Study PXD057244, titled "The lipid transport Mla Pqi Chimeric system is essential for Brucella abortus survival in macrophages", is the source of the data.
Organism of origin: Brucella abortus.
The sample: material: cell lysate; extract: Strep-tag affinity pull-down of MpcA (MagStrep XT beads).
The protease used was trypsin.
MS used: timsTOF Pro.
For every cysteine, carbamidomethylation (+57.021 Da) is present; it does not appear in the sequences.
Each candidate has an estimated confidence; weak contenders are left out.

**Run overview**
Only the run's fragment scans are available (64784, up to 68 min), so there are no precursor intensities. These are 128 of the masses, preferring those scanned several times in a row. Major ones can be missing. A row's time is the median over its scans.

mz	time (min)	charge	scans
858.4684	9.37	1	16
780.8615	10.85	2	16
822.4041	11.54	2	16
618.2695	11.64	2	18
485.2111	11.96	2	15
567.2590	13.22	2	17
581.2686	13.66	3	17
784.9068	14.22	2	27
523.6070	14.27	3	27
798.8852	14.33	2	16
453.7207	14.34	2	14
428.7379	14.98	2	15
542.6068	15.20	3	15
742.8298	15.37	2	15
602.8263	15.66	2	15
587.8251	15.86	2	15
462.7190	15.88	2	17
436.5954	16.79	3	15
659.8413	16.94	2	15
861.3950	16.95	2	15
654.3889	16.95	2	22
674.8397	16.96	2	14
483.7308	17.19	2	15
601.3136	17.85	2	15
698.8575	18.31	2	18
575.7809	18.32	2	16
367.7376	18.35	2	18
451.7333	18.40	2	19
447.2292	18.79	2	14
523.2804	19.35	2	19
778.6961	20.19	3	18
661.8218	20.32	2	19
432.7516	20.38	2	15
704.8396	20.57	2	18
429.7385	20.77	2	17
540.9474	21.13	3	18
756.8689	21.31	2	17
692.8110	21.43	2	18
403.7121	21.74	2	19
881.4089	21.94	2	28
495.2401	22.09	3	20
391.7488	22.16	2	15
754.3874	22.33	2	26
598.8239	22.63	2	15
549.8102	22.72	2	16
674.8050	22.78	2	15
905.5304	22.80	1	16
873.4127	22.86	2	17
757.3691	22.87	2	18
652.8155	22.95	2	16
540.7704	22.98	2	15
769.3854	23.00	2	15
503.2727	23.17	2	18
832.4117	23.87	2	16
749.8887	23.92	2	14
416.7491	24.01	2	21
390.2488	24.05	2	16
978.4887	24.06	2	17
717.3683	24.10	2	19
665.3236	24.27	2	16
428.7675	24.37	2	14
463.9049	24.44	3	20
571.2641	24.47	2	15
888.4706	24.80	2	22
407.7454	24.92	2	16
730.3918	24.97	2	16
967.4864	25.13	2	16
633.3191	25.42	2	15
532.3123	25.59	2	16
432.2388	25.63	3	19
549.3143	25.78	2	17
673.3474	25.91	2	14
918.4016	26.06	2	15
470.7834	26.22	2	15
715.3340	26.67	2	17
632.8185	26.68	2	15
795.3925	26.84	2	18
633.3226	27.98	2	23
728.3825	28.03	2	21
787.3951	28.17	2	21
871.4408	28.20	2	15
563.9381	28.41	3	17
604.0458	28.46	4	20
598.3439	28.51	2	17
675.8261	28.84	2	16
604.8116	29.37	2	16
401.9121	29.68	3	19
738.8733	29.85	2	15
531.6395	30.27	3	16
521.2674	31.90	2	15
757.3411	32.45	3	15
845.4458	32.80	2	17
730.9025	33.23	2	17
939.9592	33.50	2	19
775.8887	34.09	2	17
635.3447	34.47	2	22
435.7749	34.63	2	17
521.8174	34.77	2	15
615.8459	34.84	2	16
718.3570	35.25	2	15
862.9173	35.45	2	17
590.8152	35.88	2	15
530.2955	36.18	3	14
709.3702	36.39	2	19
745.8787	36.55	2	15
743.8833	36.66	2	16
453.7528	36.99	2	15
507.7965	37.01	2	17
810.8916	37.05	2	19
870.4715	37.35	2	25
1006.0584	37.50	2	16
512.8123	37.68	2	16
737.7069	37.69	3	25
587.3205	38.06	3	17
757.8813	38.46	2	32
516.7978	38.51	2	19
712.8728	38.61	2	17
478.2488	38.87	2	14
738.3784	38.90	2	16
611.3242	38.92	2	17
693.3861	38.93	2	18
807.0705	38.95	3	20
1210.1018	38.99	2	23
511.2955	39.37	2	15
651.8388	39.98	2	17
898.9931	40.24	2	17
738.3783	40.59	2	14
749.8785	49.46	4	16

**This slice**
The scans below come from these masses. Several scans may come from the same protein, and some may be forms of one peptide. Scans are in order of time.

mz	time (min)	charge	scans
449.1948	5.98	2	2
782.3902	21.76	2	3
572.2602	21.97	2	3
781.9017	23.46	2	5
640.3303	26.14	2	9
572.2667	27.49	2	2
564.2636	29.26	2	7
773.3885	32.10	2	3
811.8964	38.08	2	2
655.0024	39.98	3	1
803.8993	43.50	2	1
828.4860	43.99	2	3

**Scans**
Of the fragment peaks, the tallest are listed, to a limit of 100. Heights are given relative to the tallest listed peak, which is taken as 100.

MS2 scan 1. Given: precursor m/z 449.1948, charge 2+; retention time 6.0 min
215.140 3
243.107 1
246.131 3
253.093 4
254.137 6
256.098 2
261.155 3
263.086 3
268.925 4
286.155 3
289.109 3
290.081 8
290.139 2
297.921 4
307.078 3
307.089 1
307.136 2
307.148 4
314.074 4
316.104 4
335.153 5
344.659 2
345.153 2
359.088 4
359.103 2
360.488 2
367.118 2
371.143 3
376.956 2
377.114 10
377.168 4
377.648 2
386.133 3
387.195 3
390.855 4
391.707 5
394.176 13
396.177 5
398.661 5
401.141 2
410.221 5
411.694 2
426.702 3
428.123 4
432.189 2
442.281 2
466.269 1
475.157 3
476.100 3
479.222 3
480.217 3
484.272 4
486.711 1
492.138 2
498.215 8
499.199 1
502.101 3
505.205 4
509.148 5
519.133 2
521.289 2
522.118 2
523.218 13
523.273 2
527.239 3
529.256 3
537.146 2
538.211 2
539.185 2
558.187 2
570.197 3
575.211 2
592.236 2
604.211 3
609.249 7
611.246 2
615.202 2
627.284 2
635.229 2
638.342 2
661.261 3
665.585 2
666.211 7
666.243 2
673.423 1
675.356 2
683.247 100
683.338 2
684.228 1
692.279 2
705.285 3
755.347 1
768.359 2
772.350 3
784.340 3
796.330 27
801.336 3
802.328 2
Identified fragments: 215.140 is b2, 307.148 is y2, 359.103 is int. CES-H2O, 377.114 is int. CES, 394.176 is y3, 505.205 is y4-H2O, 523.218 is y4, 537.146 is int. CESC, 666.211 is y5-NH3, 683.247 is y5, 796.330 is y6
Proposed peptide: TLCESCK
Reliability: 0.99

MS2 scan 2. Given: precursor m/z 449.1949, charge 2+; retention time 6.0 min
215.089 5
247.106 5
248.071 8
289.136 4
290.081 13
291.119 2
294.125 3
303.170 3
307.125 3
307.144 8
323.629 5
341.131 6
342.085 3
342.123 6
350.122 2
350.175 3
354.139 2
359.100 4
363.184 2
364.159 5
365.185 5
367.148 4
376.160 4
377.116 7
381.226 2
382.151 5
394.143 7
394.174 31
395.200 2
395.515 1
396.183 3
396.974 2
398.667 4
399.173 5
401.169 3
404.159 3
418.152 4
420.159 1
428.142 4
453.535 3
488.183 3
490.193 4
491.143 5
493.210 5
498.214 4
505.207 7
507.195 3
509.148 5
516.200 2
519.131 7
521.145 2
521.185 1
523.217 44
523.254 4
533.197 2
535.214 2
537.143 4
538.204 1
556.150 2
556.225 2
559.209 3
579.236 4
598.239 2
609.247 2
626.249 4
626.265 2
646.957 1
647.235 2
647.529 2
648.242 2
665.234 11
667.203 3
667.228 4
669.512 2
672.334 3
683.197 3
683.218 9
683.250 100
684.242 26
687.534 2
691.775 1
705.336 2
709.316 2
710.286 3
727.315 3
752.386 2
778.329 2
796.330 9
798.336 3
Same precursor as scan 1 and at about the same time. Shared peaks include that scan's y2, y3, y4, y5 and y6.
Identified fragments: 248.071 is int. SC, 290.081 is int. CE, 307.144 is y2, 342.123 is y5^2, 376.160 is y3-H2O, 394.174 is y3, 398.667 is y6^2, 490.193 is int. LCES, 505.207 is y4-H2O, 523.217 is y4, 537.143 is int. CESC, 665.234 is y5-H2O, 683.250 is y5, 778.329 is y6-H2O, 796.330 is y6
Proposed peptide: TLCESCK
Reliability: 0.99

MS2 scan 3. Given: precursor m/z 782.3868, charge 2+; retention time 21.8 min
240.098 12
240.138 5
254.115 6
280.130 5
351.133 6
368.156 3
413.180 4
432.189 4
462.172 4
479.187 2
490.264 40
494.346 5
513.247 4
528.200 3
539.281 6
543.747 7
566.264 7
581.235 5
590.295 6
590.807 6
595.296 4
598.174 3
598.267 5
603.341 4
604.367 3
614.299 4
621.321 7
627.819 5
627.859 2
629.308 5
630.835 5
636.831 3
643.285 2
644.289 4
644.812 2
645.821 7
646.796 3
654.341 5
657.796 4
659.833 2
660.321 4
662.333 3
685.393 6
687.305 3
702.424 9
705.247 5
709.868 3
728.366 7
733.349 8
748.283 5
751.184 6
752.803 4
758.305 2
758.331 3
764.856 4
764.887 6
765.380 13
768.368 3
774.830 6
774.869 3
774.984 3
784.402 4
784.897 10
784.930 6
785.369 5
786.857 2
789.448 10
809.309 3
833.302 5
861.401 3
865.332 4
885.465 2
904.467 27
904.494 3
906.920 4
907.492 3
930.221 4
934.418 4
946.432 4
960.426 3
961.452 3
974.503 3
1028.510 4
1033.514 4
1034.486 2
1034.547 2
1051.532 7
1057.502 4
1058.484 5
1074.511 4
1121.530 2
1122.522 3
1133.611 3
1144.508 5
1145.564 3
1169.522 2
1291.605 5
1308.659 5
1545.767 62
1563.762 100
Identified fragments: 240.098 is b2-NH3, 368.156 is b3-NH3, 490.264 is y5, 513.247 is b4, 590.295 is y11^2, 603.341 is y6, 643.285 is b5-NH3, 645.821 is y12-NH3^2, 654.341 is y12^2, 660.321 is b5, 685.393 is y7-NH3, 702.424 is y7, 758.305 is b6-NH3, 789.448 is y8, 904.467 is y9, 961.452 is b8, 1033.514 is y10-H2O, 1051.532 is y10, 1057.502 is b9-NH3, 1074.511 is b9, 1144.508 is b10-NH3
Proposed peptide: QQQQFN[Deamidated]SVISQGAK
Reliability: 0.90

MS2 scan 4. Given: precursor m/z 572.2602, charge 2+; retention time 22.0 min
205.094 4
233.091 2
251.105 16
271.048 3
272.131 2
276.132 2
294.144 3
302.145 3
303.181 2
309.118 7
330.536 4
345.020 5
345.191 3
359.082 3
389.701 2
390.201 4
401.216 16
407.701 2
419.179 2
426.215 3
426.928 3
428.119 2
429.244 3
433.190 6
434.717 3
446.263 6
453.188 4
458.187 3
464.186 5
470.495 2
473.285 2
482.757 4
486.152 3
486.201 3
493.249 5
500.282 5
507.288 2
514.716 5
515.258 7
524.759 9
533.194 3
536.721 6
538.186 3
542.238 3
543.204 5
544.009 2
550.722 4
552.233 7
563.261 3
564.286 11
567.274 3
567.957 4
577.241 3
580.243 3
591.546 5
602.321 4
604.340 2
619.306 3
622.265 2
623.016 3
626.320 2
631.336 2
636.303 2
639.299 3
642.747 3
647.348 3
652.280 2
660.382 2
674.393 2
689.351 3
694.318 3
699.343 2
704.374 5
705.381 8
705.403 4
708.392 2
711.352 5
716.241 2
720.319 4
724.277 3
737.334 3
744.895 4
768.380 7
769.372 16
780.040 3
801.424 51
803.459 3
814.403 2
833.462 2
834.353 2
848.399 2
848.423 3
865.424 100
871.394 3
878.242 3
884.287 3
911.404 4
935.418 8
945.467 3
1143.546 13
Identified fragments: 251.105 is a2, 294.144 is y2, 429.244 is y4-CH4SO, 493.249 is y4, 500.282 is y5-CH4SO, 563.261 is precursor-H2O^2, 564.286 is y5, 580.243 is b5, 694.318 is y6-NH3, 704.374 is y7-CH4SO, 711.352 is y6, 768.380 is y7, 801.424 is y8-CH4SO, 848.399 is y8-NH3, 865.424 is y8
Proposed peptide: DYPGFAAQM[Oxidation]K
Reliability: 0.99

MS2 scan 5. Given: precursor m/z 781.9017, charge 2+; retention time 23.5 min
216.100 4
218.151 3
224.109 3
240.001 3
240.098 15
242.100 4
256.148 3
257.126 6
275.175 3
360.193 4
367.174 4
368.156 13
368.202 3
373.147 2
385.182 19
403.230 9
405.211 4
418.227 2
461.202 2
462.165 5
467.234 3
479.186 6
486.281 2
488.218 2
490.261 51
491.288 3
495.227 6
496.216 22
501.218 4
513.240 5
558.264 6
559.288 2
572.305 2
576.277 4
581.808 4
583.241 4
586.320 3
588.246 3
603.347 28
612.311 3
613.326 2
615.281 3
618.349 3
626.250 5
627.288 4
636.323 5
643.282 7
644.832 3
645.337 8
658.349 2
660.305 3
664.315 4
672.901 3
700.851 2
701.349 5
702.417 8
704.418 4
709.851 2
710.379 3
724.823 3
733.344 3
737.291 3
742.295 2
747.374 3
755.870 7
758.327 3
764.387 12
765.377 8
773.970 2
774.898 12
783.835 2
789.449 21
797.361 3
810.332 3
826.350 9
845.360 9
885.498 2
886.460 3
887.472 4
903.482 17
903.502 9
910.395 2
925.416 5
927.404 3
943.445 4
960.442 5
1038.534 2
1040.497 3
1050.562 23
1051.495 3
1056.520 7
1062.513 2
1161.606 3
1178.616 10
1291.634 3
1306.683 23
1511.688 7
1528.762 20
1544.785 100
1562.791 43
Relative to scan 3, this peptide measures about 0.97 Da lighter. The peaks in common include scan 3's b4, y5, y6, y7 and y8. Moved by the same mass: that scan's y9 to 903.482, y10 to 1050.562.
Identified fragments: 216.100 is int. SQ, 218.151 is y2, 240.098 is b2-NH3, 257.126 is b2, 275.175 is y3, 367.174 is b3-H2O, 368.156 is b3-NH3, 385.182 is b3, 403.230 is y4, 490.261 is y5, 495.227 is b4-H2O, 496.216 is b4-NH3, 513.240 is b4, 586.320 is y6-NH3, 603.347 is y6, 643.282 is b5-NH3, 644.832 is y12-H2O^2, 645.337 is y12-NH3^2, 660.305 is b5, 702.417 is y7, 789.449 is y8, 886.460 is y9-NH3, 903.482 is y9, 943.445 is b8-NH3, 960.442 is b8, 1050.562 is y10, 1056.520 is b9-NH3, 1161.606 is y11-NH3, 1178.616 is y11, 1306.683 is y12, 1562.791 is precursor
Proposed peptide: QQQQFNSVISQGAK
Reliability: 0.99

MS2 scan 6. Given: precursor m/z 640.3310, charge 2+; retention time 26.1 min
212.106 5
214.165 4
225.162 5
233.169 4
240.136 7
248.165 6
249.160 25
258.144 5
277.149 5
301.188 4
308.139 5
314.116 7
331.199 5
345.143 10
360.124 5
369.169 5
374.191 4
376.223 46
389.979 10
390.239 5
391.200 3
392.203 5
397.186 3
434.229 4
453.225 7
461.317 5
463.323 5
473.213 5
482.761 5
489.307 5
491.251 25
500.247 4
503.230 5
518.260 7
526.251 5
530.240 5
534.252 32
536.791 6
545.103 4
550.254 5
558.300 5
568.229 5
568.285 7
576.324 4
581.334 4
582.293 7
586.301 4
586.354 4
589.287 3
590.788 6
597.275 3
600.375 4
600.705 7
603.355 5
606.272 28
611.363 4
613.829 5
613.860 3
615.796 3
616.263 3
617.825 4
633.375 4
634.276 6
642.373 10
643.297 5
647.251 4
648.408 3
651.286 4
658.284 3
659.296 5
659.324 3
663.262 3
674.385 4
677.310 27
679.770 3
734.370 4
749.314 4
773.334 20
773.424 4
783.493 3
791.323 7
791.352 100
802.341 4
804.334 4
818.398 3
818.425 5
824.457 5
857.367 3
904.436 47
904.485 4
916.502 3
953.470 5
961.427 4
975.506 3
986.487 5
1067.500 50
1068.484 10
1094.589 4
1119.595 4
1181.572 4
Identified fragments: 248.165 is y2, 301.188 is y3-H2O, 345.143 is int. GDAT, 376.223 is b3, 390.239 is int. LYL, 391.200 is int. YLN, 434.229 is y4, 489.307 is b4, 491.251 is y5, 534.252 is y10^2, 590.788 is y11^2, 603.355 is b5, 606.272 is y6, 659.296 is y7-H2O, 674.385 is b6, 677.310 is y7, 773.334 is y8-H2O, 791.352 is y8, 904.436 is y9, 1067.500 is y10
Proposed peptide: VLYLNADGDATK
Reliability: 0.99

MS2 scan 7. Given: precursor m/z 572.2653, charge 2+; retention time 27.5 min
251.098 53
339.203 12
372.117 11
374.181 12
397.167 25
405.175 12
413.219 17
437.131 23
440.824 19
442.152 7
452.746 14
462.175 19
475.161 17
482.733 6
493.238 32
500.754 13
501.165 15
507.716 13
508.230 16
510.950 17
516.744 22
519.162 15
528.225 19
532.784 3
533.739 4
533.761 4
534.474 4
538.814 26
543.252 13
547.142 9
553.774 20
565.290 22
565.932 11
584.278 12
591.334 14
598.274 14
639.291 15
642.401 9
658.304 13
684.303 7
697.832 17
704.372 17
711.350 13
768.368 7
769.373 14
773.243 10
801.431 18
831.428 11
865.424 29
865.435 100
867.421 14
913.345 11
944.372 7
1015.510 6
The same precursor as scan 4, but 6 min later. The peaks in common include that scan's y4, y6, y7 and y8.
Identified fragments: 251.098 is a2, 405.175 is y3-NH3, 493.238 is y4, 704.372 is y7-CH4SO, 711.350 is y6, 768.368 is y7, 801.431 is y8-CH4SO, 865.424 is y8
Proposed peptide: DYPGFAAQM[Oxidation]K
Reliability: 0.90

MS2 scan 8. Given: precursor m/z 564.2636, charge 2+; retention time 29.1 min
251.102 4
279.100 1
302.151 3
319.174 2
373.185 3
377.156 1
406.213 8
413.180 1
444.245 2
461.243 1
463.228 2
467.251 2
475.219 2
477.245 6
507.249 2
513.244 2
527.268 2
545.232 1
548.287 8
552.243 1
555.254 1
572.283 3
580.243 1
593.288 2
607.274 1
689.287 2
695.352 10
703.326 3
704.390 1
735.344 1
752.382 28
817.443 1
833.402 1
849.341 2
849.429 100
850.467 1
Compared with scan 4, this peptide measures about 15.99 Da lighter. The peaks in common include scan 4's b5. Shifted by that mass: scan 4's y4 to 477.245, y5 to 548.287, y6 to 695.352, y7 to 752.382, y8 to 849.429.
Identified fragments: 251.102 is a2, 279.100 is b2, 302.151 is int. PGF, 373.185 is int. PGFA, 406.213 is y3, 477.245 is y4, 548.287 is y5, 552.243 is a5, 555.254 is precursor-H2O^2, 572.283 is int. PGFAAQ, 580.243 is b5, 695.352 is y6, 735.344 is y7-NH3, 752.382 is y7, 849.429 is y8
Proposed peptide: DYPGFAAQMK
Reliability: 0.99

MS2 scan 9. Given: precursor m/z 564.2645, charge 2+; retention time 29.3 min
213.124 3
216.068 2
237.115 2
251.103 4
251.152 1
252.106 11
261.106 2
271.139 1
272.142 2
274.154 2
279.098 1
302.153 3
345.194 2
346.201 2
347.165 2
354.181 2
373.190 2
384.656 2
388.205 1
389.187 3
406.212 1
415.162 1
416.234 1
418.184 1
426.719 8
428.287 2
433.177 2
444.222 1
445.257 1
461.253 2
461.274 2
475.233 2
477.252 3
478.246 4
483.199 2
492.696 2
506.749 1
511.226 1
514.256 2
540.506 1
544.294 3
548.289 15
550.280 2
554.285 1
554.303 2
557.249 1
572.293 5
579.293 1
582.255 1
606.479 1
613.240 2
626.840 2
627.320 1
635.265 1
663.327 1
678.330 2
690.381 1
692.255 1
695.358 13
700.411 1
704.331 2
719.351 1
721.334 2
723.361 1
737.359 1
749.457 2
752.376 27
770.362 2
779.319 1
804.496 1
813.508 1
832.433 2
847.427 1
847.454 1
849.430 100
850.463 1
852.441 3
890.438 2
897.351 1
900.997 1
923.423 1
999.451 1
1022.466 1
The same precursor as scan 8 and at about the same time. The peaks in common include scan 8's b2, y3, y4, y5, y6, y7 and y8.
Identified fragments: 251.103 is a2, 271.139 is int. AAQ, 279.098 is b2, 302.153 is int. PGF, 373.190 is int. PGFA, 388.205 is y3-H2O, 389.187 is y3-NH3, 406.212 is y3, 415.162 is b4-H2O, 433.177 is b4, 444.222 is int. PGFAA, 477.252 is y4, 506.749 is y9^2, 548.289 is y5, 678.330 is y6-NH3, 695.358 is y6, 752.376 is y7, 849.430 is y8
Proposed peptide: DYPGFAAQMK
Reliability: 0.99

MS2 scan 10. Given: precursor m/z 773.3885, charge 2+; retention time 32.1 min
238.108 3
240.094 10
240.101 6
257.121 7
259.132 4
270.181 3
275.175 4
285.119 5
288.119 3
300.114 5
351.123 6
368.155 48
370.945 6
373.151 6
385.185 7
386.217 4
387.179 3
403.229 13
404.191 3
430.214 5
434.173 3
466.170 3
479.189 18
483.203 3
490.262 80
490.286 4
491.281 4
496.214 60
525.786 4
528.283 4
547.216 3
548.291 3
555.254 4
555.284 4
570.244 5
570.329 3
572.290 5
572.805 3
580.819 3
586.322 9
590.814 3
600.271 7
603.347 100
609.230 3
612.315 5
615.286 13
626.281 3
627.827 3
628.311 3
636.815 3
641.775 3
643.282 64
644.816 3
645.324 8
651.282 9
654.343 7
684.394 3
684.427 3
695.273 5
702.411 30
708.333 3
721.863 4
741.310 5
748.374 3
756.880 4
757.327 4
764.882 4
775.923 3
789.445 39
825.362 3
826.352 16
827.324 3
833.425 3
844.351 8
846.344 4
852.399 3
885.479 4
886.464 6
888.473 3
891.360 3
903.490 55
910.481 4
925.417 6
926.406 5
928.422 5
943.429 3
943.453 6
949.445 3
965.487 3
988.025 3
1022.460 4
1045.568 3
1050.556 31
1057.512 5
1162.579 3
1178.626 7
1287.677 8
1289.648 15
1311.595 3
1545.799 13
Compared with scan 5, the neutral mass is about 17.03 Da lighter. The peaks in common include that scan's y4, y5, y6, y7, y8, y9, y10 and y11. Shifted by that mass: scan 5's b2 to 240.101, b3 to 368.155, b4 to 496.214, b5 to 643.282, b8 to 943.429.
Identified fragments: 240.101 is b2, 275.175 is y3, 351.123 is b3-NH3, 368.155 is b3, 385.185 is int. QQQ, 386.217 is y8-H2O^2, 403.229 is y4, 404.191 is int. QQF, 479.189 is b4-NH3, 490.262 is y5, 496.214 is b4, 525.786 is y10^2, 586.322 is y6-NH3, 603.347 is y6, 615.286 is a5, 643.282 is b5, 645.324 is y12-NH3^2, 684.394 is y7-H2O, 702.411 is y7, 757.327 is b6, 764.882 is precursor-NH3^2, 789.445 is y8, 826.352 is b7-H2O, 827.324 is b7-NH3, 844.351 is b7, 885.479 is y9-H2O, 886.464 is y9-NH3, 903.490 is y9, 925.417 is b8-H2O, 926.406 is b8-NH3, 943.429 is b8, 1050.556 is y10, 1178.626 is y11, 1289.648 is y12-NH3, 1311.595 is b12-NH3
Proposed peptide: [Gln->pyro-Glu]-QQQQFNSVISQGAK
Reliability: 0.99

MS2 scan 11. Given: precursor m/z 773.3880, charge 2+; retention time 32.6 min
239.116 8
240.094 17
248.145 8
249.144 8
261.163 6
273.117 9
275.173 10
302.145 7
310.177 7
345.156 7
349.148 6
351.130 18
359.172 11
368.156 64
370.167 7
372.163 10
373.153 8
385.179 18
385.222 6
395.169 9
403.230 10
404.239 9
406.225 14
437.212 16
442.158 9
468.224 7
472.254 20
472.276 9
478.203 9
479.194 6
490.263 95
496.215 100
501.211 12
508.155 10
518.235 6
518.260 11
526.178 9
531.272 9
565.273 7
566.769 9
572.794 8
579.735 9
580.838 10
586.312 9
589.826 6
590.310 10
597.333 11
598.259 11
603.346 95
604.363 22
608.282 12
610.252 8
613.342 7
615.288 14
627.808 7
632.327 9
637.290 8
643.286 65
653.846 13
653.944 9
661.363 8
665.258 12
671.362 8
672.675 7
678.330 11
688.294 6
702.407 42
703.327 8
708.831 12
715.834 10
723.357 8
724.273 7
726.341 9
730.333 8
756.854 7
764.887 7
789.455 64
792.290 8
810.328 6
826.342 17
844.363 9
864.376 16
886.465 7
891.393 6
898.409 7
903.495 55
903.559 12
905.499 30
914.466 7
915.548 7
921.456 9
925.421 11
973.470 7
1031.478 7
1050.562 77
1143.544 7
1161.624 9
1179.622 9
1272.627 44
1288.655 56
Same precursor as scan 10 and at about the same time. The peaks in common include that scan's y3, y4, y5, y6, y7, y8, y9 and y10.
Identified fragments: 240.094 is b2, 275.173 is y3, 351.130 is b3-NH3, 368.156 is b3, 385.222 is y4-H2O, 403.230 is y4, 468.224 is a4, 472.254 is y5-H2O, 478.203 is b4-H2O, 479.194 is b4-NH3, 490.263 is y5, 496.215 is b4, 518.235 is int. QQFN, 586.312 is y6-NH3, 603.346 is y6, 615.288 is a5, 643.286 is b5, 653.846 is y12^2, 702.407 is y7, 764.887 is precursor-NH3^2, 789.455 is y8, 826.342 is b7-H2O, 844.363 is b7, 886.465 is y9-NH3, 903.495 is y9, 925.421 is b8-H2O, 1050.562 is y10, 1143.544 is b10, 1288.655 is y12-H2O
Proposed peptide: [Gln->pyro-Glu]-QQQQFNSVISQGAK
Reliability: 0.99

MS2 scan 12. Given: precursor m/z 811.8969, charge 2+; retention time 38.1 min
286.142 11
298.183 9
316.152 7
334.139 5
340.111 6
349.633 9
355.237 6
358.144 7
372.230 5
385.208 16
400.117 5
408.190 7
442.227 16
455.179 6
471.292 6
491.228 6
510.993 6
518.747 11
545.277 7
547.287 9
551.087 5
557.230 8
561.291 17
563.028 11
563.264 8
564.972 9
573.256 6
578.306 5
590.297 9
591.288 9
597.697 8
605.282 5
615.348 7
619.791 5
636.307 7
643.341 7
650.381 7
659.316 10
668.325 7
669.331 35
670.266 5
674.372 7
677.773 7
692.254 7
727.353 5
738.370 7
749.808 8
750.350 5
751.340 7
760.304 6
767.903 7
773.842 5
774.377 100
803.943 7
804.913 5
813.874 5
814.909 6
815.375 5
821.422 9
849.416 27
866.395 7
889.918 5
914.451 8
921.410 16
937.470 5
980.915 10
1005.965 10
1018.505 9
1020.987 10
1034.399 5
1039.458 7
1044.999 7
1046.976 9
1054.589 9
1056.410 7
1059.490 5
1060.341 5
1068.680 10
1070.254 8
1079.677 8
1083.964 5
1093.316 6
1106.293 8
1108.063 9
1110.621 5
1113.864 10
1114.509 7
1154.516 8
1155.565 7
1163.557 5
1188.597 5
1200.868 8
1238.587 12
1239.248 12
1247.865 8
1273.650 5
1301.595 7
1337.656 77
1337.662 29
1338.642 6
Identified fragments: 286.142 is b3, 385.208 is b4, 442.227 is b5, 545.277 is y5-NH3, 591.288 is y10^2, 619.791 is y11^2, 659.316 is y6-H2O, 669.331 is y12^2, 774.377 is y7, 821.422 is a8, 849.416 is b8, 921.410 is y8, 1163.557 is y10-H2O, 1238.587 is y11, 1273.650 is y12-CH4SO, 1337.656 is y12
Proposed peptide: DAVVGFLM[Oxidation]PDQASTR
Reliability: 0.90

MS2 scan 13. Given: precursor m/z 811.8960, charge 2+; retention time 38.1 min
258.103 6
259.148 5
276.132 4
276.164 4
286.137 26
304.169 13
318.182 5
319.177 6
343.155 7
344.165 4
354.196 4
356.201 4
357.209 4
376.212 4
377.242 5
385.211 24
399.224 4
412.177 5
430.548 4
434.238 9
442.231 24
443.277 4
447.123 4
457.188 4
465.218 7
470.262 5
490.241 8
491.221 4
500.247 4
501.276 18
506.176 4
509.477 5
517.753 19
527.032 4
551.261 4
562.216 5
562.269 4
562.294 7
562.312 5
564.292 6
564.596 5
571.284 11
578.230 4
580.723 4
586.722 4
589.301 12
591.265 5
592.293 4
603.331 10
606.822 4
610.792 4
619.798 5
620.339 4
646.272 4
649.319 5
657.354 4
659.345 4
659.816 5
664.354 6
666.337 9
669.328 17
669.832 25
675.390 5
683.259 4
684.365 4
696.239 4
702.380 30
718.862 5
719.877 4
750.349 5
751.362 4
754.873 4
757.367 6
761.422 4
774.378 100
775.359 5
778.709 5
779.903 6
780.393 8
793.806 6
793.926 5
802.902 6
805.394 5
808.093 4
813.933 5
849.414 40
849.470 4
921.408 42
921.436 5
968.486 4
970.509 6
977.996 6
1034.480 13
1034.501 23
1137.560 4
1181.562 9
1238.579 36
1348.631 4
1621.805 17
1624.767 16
The same precursor as scan 12 and at about the same time. Recurring here: scan 12's b4, b5, b8, y7, y8, y11, y11^2 and y12^2.
Identified fragments: 276.164 is y2, 286.137 is b3, 318.182 is int. GFL, 385.211 is b4, 434.238 is y4, 442.231 is b5, 465.218 is int. GFLM[Oxidation], 517.753 is y9^2, 562.294 is y5, 571.284 is b6-H2O, 589.301 is b6, 610.792 is y11-H2O^2, 619.798 is y11^2, 669.328 is y12^2, 669.832 is y12^2 13C, 684.365 is b7-H2O, 702.380 is b7, 718.862 is y13^2, 774.378 is y7, 802.902 is precursor-H2O^2, 849.414 is b8, 921.408 is y8, 1034.501 is y9, 1181.562 is y10, 1238.579 is y11
Proposed peptide: DAVVGFLM[Oxidation]PDQASTR
Reliability: 0.99

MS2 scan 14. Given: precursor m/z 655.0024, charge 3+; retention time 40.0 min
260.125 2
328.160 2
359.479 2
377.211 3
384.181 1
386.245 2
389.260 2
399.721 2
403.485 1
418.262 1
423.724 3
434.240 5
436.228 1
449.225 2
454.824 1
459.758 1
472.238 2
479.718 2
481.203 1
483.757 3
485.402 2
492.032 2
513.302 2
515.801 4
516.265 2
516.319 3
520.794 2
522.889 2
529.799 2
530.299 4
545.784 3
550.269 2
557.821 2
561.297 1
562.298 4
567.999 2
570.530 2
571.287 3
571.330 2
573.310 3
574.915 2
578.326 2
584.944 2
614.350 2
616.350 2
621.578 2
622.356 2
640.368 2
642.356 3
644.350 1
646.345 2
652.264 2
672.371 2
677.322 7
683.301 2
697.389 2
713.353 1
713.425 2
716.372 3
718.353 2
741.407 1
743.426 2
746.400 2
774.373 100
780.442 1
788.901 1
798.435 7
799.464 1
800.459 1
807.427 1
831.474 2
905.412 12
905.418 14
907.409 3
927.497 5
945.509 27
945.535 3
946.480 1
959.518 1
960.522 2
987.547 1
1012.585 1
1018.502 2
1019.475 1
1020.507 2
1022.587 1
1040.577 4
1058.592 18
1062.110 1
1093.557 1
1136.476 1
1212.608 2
Relative to scan 13, the neutral mass is about 340.21 Da heavier. The peaks in common include that scan's y4, y5 and y7.
Identified fragments: 260.125 is int. AST, 399.721 is b8^2, 434.240 is y4, 449.225 is int. GFLM, 472.238 is b4, 520.794 is b10-H2O^2, 529.799 is b10^2, 562.298 is y5, 614.350 is a6, 642.356 is b6, 677.322 is y6, 713.425 is a7, 741.407 is b7, 774.373 is y7, 798.435 is b8, 905.412 is y8, 927.497 is b9-H2O, 945.509 is b9, 1018.502 is y9, 1040.577 is b10-H2O, 1058.592 is b10
Proposed peptide: EVKDAVVGFLMPDQASTR
Reliability: 0.99

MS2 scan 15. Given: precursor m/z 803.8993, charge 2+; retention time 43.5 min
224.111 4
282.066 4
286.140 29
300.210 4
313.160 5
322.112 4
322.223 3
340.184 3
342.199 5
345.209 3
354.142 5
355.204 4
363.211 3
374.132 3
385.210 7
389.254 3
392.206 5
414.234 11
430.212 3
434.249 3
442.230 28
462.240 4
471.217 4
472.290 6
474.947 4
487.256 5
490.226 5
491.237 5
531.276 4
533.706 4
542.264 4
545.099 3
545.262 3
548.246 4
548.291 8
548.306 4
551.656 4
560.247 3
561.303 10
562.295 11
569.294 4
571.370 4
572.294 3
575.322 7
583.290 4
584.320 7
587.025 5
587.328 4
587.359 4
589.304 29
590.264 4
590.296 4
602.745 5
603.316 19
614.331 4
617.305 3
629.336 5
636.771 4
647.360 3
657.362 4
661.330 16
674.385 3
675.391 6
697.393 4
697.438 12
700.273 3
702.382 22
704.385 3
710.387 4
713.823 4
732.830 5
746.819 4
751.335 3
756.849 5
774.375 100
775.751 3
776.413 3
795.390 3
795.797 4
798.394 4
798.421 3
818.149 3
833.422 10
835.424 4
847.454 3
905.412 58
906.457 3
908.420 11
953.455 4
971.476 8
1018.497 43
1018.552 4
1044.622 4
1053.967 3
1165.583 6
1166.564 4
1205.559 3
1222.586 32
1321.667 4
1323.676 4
Relative to scan 13, the neutral mass is about 15.99 Da lighter. Recurring here: scan 13's b3, b4, b5, b6, b7, y5 and y7. Moved by the same mass: that scan's b8 to 833.422, y8 to 905.412, y9 to 1018.497, y10 to 1165.583, y11 to 1222.586.
Identified fragments: 286.140 is b3, 385.210 is b4, 414.234 is a5, 442.230 is b5, 545.262 is y5-NH3, 561.303 is a6, 562.295 is y5, 583.290 is y10^2, 589.304 is b6, 661.330 is y12^2, 674.385 is a7, 702.382 is b7, 774.375 is y7, 795.390 is precursor-NH3^2, 833.422 is b8, 905.412 is y8, 1018.497 is y9, 1165.583 is y10, 1205.559 is y11-NH3, 1222.586 is y11, 1321.667 is y12
Proposed peptide: DAVVGFLMPDQASTR
Reliability: 0.99

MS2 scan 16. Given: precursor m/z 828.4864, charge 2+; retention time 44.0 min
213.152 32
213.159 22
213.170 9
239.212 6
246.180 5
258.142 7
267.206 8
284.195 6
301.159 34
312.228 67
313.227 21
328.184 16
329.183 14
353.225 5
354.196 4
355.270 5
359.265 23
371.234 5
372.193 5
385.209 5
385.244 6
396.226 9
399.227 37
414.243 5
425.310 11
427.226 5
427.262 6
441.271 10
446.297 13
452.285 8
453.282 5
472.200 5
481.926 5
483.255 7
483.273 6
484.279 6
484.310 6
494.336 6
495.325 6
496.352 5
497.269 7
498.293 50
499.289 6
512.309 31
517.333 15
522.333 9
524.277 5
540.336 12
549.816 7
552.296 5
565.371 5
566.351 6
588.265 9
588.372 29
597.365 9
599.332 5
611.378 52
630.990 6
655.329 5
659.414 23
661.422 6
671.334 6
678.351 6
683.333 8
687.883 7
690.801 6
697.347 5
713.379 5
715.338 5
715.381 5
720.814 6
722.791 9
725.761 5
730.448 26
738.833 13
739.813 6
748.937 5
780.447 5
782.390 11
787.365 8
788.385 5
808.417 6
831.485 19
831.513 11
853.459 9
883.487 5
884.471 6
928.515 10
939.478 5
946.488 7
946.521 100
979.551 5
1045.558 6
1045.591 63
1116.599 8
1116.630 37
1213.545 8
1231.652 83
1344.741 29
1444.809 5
Identified fragments: 213.159 is b2, 246.180 is y2, 312.228 is b3, 328.184 is int. VLD, 359.265 is y3, 399.227 is int. VLDA, 425.310 is b4, 441.271 is int. IVLD, 446.297 is y4, 517.333 is y5, 522.333 is b5-H2O, 540.336 is b5, 549.816 is y12-H2O^2, 588.372 is y6, 611.378 is b6, 659.414 is y7, 730.448 is y8, 831.485 is y9, 928.515 is y10-H2O, 946.521 is y10, 979.551 is b10-H2O, 1045.591 is y11, 1116.630 is y12, 1231.652 is y13, 1344.741 is y14
Proposed peptide: VIVLDAVDTAAAASLVK
Reliability: 0.99

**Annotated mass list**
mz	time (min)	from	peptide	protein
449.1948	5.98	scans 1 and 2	TLCESCK	Hypothetical sugar ABC transporter periplasmic sugar-binding protein (Q576Y3)
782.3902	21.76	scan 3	QQQQFN[Deamidated]SVISQGAK	Hypothetical sugar ABC transporter periplasmic sugar-binding protein (Q576Y3)
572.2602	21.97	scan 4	DYPGFAAQM[Oxidation]K	Hypothetical sugar ABC transporter periplasmic sugar-binding protein (Q576Y3)
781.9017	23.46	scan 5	QQQQFNSVISQGAK	Hypothetical sugar ABC transporter periplasmic sugar-binding protein (Q576Y3)
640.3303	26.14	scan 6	VLYLNADGDATK	Hypothetical sugar ABC transporter periplasmic sugar-binding protein (Q576Y3)
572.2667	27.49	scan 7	DYPGFAAQM[Oxidation]K	Hypothetical sugar ABC transporter periplasmic sugar-binding protein (Q576Y3)
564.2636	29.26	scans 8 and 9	DYPGFAAQMK	Hypothetical sugar ABC transporter periplasmic sugar-binding protein (Q576Y3)
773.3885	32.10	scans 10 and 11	[Gln->pyro-Glu]-QQQQFNSVISQGAK	Hypothetical sugar ABC transporter periplasmic sugar-binding protein (Q576Y3)
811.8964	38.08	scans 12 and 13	DAVVGFLM[Oxidation]PDQASTR	Hypothetical sugar ABC transporter periplasmic sugar-binding protein (Q576Y3)
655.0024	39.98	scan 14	EVKDAVVGFLMPDQASTR	Hypothetical sugar ABC transporter periplasmic sugar-binding protein (Q576Y3)
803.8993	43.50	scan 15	DAVVGFLMPDQASTR	Hypothetical sugar ABC transporter periplasmic sugar-binding protein (Q576Y3)
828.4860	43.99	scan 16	VIVLDAVDTAAAASLVK	Hypothetical sugar ABC transporter periplasmic sugar-binding protein (Q576Y3)

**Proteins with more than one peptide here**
- Scans 1, 2, 3, 4, 5, 6, 7, 8, 9, 10, 11, 12, 13, 14, 15 and 16: 7 peptides of Hypothetical sugar ABC transporter periplasmic sugar-binding protein (BruAb2_0915, Q576Y3). These scans cover residues 24-41 and 46-105 of its 350 residues.